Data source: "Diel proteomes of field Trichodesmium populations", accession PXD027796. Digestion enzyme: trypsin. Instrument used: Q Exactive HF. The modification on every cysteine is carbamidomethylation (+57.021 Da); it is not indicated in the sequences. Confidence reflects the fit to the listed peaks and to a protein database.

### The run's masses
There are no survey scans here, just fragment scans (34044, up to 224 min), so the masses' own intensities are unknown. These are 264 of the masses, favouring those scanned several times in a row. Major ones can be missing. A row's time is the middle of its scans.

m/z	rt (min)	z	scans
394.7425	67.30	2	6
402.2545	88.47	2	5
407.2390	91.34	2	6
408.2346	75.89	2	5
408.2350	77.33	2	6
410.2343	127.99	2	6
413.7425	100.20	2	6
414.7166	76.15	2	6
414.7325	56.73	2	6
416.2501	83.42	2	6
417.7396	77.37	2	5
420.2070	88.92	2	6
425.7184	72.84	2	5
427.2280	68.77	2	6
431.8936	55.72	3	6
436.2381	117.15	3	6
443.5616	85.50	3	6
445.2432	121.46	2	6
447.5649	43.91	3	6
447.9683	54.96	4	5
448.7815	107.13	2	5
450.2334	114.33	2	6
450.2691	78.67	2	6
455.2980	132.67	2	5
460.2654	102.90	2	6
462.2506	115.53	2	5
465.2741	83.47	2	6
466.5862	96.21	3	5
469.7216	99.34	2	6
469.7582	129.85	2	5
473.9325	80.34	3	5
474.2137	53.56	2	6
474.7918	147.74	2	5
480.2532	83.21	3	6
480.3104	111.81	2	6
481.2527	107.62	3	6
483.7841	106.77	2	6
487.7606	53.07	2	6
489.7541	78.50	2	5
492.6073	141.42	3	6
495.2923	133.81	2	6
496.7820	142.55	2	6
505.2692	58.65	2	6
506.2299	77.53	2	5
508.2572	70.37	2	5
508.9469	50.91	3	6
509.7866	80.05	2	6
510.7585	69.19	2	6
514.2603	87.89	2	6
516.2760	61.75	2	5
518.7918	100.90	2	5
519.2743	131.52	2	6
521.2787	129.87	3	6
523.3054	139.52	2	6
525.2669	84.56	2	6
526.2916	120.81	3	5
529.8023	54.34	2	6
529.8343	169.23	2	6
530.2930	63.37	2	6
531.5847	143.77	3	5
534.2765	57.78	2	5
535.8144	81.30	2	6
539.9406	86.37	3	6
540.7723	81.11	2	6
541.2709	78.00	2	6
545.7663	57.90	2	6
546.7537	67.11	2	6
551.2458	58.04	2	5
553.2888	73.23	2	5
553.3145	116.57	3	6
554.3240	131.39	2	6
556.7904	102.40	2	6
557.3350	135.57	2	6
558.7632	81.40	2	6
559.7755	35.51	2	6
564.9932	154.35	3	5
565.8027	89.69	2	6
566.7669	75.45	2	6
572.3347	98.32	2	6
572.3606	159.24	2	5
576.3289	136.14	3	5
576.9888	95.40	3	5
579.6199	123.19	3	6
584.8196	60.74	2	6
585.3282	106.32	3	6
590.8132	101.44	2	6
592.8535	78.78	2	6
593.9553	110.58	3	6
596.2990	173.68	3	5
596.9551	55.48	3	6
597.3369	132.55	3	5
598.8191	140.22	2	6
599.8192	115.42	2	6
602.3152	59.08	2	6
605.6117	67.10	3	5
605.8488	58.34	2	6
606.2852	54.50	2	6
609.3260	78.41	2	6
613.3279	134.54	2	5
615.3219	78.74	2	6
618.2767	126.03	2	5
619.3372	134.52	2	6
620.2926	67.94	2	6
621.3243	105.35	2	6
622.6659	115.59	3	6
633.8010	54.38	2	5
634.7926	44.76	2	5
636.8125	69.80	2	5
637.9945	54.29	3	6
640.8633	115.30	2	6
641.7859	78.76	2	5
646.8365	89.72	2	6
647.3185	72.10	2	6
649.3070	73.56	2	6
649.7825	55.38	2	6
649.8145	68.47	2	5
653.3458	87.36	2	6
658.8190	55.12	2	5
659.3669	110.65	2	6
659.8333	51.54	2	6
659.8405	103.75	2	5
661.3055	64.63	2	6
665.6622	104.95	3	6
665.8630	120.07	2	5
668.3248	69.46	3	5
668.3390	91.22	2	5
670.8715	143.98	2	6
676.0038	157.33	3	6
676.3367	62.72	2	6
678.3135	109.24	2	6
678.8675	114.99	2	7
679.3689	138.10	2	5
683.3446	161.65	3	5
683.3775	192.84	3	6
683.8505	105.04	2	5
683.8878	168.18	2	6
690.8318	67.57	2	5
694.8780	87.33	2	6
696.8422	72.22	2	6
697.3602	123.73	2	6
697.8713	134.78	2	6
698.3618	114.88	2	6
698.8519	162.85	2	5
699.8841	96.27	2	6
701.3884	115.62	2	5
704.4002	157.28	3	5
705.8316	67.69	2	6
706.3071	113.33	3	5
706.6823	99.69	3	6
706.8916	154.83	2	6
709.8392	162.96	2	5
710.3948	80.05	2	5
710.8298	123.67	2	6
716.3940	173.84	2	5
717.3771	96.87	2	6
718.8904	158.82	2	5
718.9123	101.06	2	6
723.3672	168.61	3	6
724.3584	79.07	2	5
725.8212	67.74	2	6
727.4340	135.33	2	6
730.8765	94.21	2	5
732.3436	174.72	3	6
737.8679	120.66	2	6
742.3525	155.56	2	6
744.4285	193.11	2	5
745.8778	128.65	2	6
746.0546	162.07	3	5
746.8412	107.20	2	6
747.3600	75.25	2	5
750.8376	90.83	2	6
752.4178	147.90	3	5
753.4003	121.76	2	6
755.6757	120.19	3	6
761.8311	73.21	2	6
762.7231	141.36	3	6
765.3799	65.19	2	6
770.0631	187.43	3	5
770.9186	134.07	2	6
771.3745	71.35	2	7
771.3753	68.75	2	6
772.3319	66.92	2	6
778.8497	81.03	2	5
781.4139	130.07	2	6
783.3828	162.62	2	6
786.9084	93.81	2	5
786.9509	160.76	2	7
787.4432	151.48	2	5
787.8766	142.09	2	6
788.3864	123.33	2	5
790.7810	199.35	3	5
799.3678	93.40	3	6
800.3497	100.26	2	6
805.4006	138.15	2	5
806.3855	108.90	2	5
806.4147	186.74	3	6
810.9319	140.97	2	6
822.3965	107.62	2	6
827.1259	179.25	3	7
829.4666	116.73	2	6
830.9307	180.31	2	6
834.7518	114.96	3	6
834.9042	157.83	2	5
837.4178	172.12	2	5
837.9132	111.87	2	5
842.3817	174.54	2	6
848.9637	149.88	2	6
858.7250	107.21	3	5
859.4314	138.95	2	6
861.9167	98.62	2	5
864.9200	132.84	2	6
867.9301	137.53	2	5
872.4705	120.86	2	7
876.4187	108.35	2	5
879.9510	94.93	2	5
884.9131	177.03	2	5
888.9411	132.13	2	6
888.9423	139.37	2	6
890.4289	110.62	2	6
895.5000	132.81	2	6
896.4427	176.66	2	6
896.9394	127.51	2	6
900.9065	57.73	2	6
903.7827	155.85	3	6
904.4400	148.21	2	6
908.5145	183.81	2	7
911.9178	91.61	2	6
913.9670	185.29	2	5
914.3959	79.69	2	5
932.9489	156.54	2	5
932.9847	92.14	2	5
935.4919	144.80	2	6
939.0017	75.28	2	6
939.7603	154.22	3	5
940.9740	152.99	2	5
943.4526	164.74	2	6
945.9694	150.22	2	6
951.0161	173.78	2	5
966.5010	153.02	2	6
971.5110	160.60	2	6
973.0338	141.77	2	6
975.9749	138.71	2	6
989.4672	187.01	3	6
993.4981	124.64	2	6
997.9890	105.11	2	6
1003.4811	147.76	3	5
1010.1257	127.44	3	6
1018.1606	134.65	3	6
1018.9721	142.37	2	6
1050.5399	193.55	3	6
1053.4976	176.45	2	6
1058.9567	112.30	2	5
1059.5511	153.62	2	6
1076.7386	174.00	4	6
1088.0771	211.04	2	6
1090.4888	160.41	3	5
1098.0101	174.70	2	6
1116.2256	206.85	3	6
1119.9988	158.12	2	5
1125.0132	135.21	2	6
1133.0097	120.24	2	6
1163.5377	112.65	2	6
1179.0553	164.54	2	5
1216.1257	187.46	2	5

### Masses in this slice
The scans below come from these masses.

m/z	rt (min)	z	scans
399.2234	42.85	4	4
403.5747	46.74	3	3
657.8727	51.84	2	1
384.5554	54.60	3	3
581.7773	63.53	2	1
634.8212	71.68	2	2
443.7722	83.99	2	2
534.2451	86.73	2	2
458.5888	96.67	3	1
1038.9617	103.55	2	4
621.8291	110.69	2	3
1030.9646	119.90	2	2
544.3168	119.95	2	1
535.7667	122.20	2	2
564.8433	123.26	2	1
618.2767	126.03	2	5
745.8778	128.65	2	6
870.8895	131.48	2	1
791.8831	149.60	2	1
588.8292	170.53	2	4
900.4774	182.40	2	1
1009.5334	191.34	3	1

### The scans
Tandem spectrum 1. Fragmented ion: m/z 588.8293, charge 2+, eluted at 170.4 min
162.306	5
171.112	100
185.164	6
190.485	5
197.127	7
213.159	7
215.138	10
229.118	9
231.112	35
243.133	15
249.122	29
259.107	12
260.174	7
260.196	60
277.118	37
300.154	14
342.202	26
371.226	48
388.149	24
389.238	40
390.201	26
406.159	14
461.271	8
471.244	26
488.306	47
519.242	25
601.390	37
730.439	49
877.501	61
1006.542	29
Ion assignments:
ion	m/z
y2	260.196
y3	389.238
y4	488.306
y5	601.390
y7	877.501
y8	1006.542
b2	171.112
b3	300.154
y3-H2O	371.226
LV-CO internal	185.164
LV internal	213.159
LE-CO internal	215.138
VE internal	229.118
LE internal	243.133
EF-CO internal	249.122
EF-H2O internal	259.107
EF internal	277.118
ELV internal	342.202
EFE-H2O internal	388.149
LEF internal	390.201
EFE internal	406.159
ELVE internal	471.244
LEFE internal	519.242
ID: GLEFELVEIK
Posterior probability: 99%

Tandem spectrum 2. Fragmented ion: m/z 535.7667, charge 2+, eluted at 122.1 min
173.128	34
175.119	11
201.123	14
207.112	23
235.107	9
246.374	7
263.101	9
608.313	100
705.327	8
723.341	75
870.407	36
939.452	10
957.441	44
Ion assignments:
ion	m/z
y1	175.119
y5	608.313
y6	723.341
y7	870.407
y8	957.441
b2	201.123
y6-H2O	705.327
a2	173.128
SF-CO internal	207.112
SF internal	235.107
FD internal	263.101
ID: LSFDASQFR
Posterior probability: 99%

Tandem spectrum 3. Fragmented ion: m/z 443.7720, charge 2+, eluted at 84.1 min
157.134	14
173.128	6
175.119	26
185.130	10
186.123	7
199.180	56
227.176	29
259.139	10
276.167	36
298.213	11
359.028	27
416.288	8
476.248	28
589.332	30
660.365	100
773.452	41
Ion assignments:
ion	m/z
y1	175.119
y2	276.167
y4	476.248
y5	589.332
y6	660.365
y7	773.452
b2	227.176
b3	298.213
y2-NH3	259.139
a2	199.180
LA-CO internal	157.134
LA internal	185.130
ID: ILALAETR
Posterior probability: 99%

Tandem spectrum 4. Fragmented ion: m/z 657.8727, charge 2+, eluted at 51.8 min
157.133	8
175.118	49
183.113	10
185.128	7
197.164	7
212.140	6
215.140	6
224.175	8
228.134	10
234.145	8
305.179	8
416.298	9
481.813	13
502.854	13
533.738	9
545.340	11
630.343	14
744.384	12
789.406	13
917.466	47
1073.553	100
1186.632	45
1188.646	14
Ion assignments:
ion	m/z
y1	175.118
y3	416.298
y4	545.340
y6	789.406
y7	917.466
y9	1073.553
y10	1186.632
b2-H2O	224.175
VQ internal	228.134
ID: KLGVQEDELKR
Posterior probability: 99%

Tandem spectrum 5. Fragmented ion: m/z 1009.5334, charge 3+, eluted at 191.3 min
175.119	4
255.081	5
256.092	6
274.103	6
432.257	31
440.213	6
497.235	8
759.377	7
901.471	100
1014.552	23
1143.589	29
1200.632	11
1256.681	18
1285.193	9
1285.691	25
Ion assignments:
ion	m/z
y1	175.119
y4	432.257
y9	901.471
y10	1014.552
y11	1143.589
y12	1256.681
y24²⁺	1285.193
b3	274.103
b3-H2O	256.092
b5-H2O	440.213
b6-H2O	497.235
y24²⁺ M+1	1285.691
ID: EGSLAGIVVGREPYLNDLELPSGLDSGLR
Posterior probability: 90%

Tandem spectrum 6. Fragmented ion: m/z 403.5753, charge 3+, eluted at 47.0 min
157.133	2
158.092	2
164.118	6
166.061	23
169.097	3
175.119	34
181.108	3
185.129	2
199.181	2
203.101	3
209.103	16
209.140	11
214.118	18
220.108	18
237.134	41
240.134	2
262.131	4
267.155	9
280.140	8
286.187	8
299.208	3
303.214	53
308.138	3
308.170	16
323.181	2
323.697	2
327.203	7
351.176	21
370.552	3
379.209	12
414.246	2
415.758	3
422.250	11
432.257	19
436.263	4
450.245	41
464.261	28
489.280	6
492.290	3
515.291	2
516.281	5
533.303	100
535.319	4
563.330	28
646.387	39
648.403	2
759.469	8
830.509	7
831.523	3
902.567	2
Ion assignments:
ion	m/z
y1	175.119
y5	533.303
y5²⁺	267.155
y6	646.387
y6²⁺	323.697
y7	759.469
y8	830.509
y8²⁺	415.758
b2	209.103
b4	379.209
b5	450.245
b6	563.330
y1-NH3	158.092
y5-H2O	515.291
y5-NH3	516.281
a2	181.108
a5	422.250
AL-CO internal	157.133
AL internal	185.129
HLG internal	308.170
ID: AHLGALLSALSR
Posterior probability: 99%

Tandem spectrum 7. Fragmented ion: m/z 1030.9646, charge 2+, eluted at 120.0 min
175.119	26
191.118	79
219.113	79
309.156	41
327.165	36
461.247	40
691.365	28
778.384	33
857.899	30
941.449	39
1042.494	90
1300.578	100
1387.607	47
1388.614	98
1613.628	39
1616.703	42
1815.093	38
Ion assignments:
ion	m/z
y1	175.119
y4	461.247
y7	778.384
y8	941.449
y9	1042.494
y11	1300.578
y12	1387.607
y14	1616.703
b2	219.113
a2	191.118
PTQ-H2O internal	309.156
PTQ internal	327.165
ID: AFEPTQSEETYSMVTANR
Posterior probability: 99%

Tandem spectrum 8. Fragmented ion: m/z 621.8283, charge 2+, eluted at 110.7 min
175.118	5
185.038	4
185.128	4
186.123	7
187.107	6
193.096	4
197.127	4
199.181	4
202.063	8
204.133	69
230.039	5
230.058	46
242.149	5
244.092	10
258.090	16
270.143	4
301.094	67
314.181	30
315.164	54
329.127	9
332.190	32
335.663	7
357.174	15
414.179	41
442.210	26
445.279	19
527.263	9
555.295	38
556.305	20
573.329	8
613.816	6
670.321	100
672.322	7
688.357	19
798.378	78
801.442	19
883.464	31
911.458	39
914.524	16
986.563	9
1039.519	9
Ion assignments:
ion	m/z
y2	204.133
y3	332.190
y4	445.279
y5	573.329
y6	688.357
y7	801.442
y8	914.524
y10²⁺	556.305
b3	329.127
b4	442.210
b5	555.295
b6	670.321
b7	798.378
b8	911.458
b9	1039.519
y2-H2O	186.123
y2-NH3	187.107
y3-H2O	314.181
y3-NH3	315.164
a8	883.464
QL internal	242.149
DQ internal	244.092
IDQ internal	357.174
ID: MQS(-h2o)LIDQLQGK
Posterior probability: 80%
Alternatives: another sequence or form (prob. 20%)

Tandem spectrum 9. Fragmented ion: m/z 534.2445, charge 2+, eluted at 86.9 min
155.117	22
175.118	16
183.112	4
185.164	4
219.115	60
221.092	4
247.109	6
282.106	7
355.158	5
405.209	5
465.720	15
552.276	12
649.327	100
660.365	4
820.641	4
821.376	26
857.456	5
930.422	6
Ion assignments:
ion	m/z
y1	175.118
y3	405.209
y4	552.276
y5	649.327
y7	821.376
b2	247.109
b2-CH4SO	183.112
b4-CH4SO	355.158
a2	219.115
ID: M(ox)VGDPFTER
Posterior probability: 99%

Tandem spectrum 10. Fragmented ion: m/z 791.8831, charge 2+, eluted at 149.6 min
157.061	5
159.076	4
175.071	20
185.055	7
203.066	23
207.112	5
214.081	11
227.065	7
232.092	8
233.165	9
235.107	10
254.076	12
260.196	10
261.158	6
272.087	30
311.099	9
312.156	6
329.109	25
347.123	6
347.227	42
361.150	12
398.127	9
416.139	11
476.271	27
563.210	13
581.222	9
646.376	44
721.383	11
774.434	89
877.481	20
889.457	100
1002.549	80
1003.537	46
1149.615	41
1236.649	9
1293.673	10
Ion assignments:
ion	m/z
y2	260.196
y3	347.227
y4	476.271
y6	646.376
y8	774.434
y9	889.457
y10	1002.549
y11	1149.615
y12	1236.649
y13	1293.673
b2	203.066
b4	347.123
b6	581.222
b2-H2O	185.055
b3-H2O	272.087
b4-H2O	329.109
b5-H2O	416.139
b6-H2O	563.210
a2	175.071
SF-CO internal	207.112
SSG-H2O internal	214.081
SSG internal	232.092
FI-CO internal	233.165
SF internal	235.107
FI internal	261.158
ID: DSSGSFIDGAGLESLK
Posterior probability: 99%

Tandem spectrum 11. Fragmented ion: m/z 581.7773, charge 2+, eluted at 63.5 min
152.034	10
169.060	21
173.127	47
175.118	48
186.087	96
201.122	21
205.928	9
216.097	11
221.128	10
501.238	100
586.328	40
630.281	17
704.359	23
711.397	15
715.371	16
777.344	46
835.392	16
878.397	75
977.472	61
Ion assignments:
ion	m/z
y1	175.118
y4	501.238
y5	630.281
y6	777.344
y7	878.397
y8	977.472
b2	186.087
b2-NH3	169.060
VT-CO internal	173.127
VT internal	201.122
ID: GQVTFEPNDR
Posterior probability: 99%

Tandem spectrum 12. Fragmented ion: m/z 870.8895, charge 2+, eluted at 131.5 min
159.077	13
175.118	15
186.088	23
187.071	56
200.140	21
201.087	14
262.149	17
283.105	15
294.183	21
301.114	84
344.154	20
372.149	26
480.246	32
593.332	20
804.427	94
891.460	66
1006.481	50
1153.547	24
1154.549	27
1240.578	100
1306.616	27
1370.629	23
Ion assignments:
ion	m/z
y2	294.183
y4	480.246
y5	593.332
y7	804.427
y8	891.460
y9	1006.481
y10	1153.547
y11	1240.578
b2	187.071
b3	301.114
b4	372.149
b3-H2O	283.105
a2	159.077
a4	344.154
NA internal	186.088
AE internal	201.087
y10 M+1	1154.549
ID: ADNAESFDSPNLGEFK
Posterior probability: 99%

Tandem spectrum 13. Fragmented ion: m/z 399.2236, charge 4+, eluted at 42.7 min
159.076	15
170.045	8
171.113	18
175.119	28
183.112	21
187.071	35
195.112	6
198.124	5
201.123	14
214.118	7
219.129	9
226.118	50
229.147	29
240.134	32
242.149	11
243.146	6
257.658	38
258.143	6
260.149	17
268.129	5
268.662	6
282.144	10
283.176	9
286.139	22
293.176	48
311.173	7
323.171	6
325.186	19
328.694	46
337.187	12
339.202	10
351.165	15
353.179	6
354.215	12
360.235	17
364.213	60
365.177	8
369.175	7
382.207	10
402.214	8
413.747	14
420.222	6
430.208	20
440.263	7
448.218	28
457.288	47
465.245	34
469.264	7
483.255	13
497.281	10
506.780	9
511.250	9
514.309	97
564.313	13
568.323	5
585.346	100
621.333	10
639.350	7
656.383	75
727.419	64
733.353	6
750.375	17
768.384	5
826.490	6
Ion assignments:
ion	m/z
y1	175.119
y3	360.235
y4	457.288
y4²⁺	229.147
y5	514.309
y5²⁺	257.658
y6	585.346
y6²⁺	293.176
y7	656.383
y7²⁺	328.694
y8	727.419
y8²⁺	364.213
y8³⁺	243.146
y9	826.490
y9²⁺	413.747
y11²⁺	506.780
b2	258.143
b4	483.255
b6	639.350
b7	768.384
y4-NH3	440.263
y5-NH3	497.281
y6-NH3	568.323
y10-H2O²⁺	469.264
b2-H2O	240.134
b3-H2O	337.187
b4-H2O	465.245
b5-H2O	564.313
b6-H2O	621.333
b6-H2O²⁺	311.173
b7-H2O	750.375
GE-CO internal	159.076
VA internal	171.113
GE internal	187.071
PQ-CO internal	198.124
AAA internal	214.118
PQ internal	226.118
VAA internal	242.149
VGE-H2O internal	268.129
PGK internal	283.176
VGE internal	286.139
PQV internal	325.186
KPQ internal	354.215
PQVG internal	382.207
PQVGE internal	511.250
ID: EKPQVGEVAAAGPGKR
Posterior probability: 99%

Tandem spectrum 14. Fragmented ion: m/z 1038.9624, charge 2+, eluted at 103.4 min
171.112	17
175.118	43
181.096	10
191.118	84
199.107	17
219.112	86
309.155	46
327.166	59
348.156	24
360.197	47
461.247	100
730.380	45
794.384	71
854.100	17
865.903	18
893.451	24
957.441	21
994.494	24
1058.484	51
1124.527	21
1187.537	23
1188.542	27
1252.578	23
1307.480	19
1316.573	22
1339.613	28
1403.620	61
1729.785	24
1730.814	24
Against scan 7, this peptide measures about 16.00 Da heavier. Recurring here: scan 7's b2, y1 and y4. Shifted by that mass: scan 7's y7 to 794.384, y8 to 957.441, y9 to 1058.484, y11 to 1316.573, y12 to 1403.620.
Ion assignments:
ion	m/z
y1	175.118
y3	360.197
y4	461.247
y7	794.384
y8	957.441
y9	1058.484
y10	1187.537
y11	1316.573
y12	1403.620
y15	1729.785
b2	219.112
b3	348.156
y7-CH4SO	730.380
y8-CH4SO	893.451
y9-CH4SO	994.494
y11-CH4SO	1252.578
y12-CH4SO	1339.613
a2	191.118
PT-CO internal	171.112
PT-H2O internal	181.096
PT internal	199.107
PTQ-H2O internal	309.155
PTQ internal	327.166
y10 M+1	1188.542
ID: AFEPTQSEETYSM(ox)VTANR
Posterior probability: 99%

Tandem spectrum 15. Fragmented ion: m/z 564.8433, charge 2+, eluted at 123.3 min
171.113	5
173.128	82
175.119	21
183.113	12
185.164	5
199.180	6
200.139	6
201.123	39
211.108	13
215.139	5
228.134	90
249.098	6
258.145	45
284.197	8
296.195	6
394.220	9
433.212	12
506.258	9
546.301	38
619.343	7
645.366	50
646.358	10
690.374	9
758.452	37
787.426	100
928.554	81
Ion assignments:
ion	m/z
y1	175.119
y4	433.212
y5	546.301
y6	645.366
y7	758.452
y9	928.554
b2	201.123
b3	258.145
b2-H2O	183.113
a2	173.128
GL internal	171.113
GLL internal	284.197
ID: TVGLLVISGNR
Posterior probability: 90%

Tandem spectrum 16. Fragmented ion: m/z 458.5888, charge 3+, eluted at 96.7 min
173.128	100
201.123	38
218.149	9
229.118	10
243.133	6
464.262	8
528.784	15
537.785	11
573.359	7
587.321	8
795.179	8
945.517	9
Ion assignments: none
ID: no confident match

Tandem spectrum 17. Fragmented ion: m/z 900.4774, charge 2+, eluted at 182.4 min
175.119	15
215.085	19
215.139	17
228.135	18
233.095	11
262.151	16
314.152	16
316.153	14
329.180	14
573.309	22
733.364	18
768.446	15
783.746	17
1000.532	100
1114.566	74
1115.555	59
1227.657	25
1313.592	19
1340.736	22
Ion assignments:
ion	m/z
y1	175.119
y6	733.364
y9	1000.532
y10	1114.566
y11	1227.657
y12	1340.736
b2	233.095
b5	573.309
b2-H2O	215.085
b3-H2O	314.152
VQ internal	228.135
TVQ internal	329.180
ID: MTVQLINPVAIEQGMR
Posterior probability: 90%

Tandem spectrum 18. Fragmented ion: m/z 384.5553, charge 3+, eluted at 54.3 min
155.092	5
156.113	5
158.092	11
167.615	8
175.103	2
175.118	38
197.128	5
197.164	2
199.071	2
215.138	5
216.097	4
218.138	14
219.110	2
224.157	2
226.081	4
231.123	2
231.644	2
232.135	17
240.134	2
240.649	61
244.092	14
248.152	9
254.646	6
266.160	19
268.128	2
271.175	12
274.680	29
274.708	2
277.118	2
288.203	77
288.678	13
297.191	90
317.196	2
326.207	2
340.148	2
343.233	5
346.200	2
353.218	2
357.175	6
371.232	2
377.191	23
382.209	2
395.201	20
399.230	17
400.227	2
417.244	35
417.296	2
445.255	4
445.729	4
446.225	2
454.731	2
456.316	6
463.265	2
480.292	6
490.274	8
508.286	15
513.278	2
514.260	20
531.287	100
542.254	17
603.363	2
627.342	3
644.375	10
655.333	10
Ion assignments: none
ID: no reliable match

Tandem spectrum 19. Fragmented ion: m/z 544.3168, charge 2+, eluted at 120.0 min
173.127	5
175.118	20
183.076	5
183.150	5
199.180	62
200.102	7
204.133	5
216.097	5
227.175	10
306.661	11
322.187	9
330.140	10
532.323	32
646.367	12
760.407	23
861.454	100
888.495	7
Ion assignments:
ion	m/z
y1	175.118
y2	322.187
y4	532.323
y5	646.367
y6	760.407
y7	861.454
b2	227.175
a2	199.180
TN internal	216.097
TNN internal	330.140
ID: LITNNPIFR
Posterior probability: 99%

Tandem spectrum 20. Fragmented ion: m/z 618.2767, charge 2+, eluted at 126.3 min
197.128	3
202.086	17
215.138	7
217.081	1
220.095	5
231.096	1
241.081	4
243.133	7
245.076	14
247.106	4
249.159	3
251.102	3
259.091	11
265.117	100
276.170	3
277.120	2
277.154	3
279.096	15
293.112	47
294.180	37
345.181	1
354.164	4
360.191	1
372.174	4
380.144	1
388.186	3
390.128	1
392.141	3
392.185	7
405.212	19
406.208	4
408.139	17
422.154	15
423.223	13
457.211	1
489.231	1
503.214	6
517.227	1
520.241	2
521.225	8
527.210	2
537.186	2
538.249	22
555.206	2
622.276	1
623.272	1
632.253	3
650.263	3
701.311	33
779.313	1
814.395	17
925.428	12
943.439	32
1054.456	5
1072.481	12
Ion assignments:
ion	m/z
y2	294.180
y3	423.223
y4	538.249
y5	701.311
y6	814.395
y7	943.439
y8	1072.481
b2	293.112
b3	422.154
y2-H2O	276.170
y2-NH3	277.154
y3-H2O	405.212
y4-H2O	520.241
y4-NH3	521.225
y7-H2O	925.428
b4-H2O	517.227
a2	265.117
EL-CO internal	215.138
DE-CO internal	217.081
EE-CO internal	231.096
EE-H2O internal	241.081
EL internal	243.133
DE internal	245.076
YD-CO internal	251.102
EE internal	259.091
YD internal	279.096
EEL-H2O internal	354.164
EEL internal	372.174
YDE-H2O internal	390.128
DEF internal	392.141
YDE internal	408.139
YDEF internal	555.206
ID: YEELYDEFK
Posterior probability: 99%

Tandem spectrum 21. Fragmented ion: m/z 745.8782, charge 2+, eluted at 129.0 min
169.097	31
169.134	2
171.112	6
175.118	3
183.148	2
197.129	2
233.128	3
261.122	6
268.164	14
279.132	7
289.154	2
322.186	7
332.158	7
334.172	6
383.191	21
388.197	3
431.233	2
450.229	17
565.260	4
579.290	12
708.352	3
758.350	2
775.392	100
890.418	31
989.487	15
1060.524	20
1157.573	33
Ion assignments:
ion	m/z
y1	175.118
y4	450.229
y5	565.260
y7	775.392
y7²⁺	388.197
y8	890.418
y9	989.487
y10	1060.524
y11	1157.573
y11²⁺	579.290
b2	171.112
b3	334.172
y13-H2O²⁺	708.352
PA internal	169.097
YP-CO internal	233.128
YP internal	261.122
PAV internal	268.164
YPA internal	332.158
PAVD internal	383.191
ID: GIYPAVDPLDSTSR
Posterior probability: 99%

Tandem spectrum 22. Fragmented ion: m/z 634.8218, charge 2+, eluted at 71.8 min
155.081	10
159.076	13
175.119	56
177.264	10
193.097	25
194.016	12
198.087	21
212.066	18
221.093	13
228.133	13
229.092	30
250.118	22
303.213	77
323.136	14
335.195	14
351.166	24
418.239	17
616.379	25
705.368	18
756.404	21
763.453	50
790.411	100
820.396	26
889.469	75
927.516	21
Ion assignments:
ion	m/z
y1	175.119
y2	303.213
y3	418.239
y5	616.379
y6	763.453
b2	229.092
b2-NH3	212.066
ID: NNNYFVVDKR
Posterior probability: 99%

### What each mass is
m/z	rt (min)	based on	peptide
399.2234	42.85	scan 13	EKPQVGEVAAAGPGKR
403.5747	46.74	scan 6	AHLGALLSALSR
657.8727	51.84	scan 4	KLGVQEDELKR
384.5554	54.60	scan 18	not assigned
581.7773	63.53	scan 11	GQVTFEPNDR
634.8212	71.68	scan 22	NNNYFVVDKR
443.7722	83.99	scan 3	ILALAETR
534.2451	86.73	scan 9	M(ox)VGDPFTER
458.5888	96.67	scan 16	not assigned
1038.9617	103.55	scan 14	AFEPTQSEETYSM(ox)VTANR
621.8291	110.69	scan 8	MQS(-h2o)LIDQLQGK (uncertain)
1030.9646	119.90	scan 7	AFEPTQSEETYSMVTANR
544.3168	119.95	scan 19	LITNNPIFR
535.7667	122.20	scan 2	LSFDASQFR
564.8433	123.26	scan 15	TVGLLVISGNR
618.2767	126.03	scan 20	YEELYDEFK
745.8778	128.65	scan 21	GIYPAVDPLDSTSR
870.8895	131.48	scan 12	ADNAESFDSPNLGEFK
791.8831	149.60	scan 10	DSSGSFIDGAGLESLK
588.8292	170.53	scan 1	GLEFELVEIK
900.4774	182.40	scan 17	MTVQLINPVAIEQGMR
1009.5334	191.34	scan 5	EGSLAGIVVGREPYLNDLELPSGLDSGLR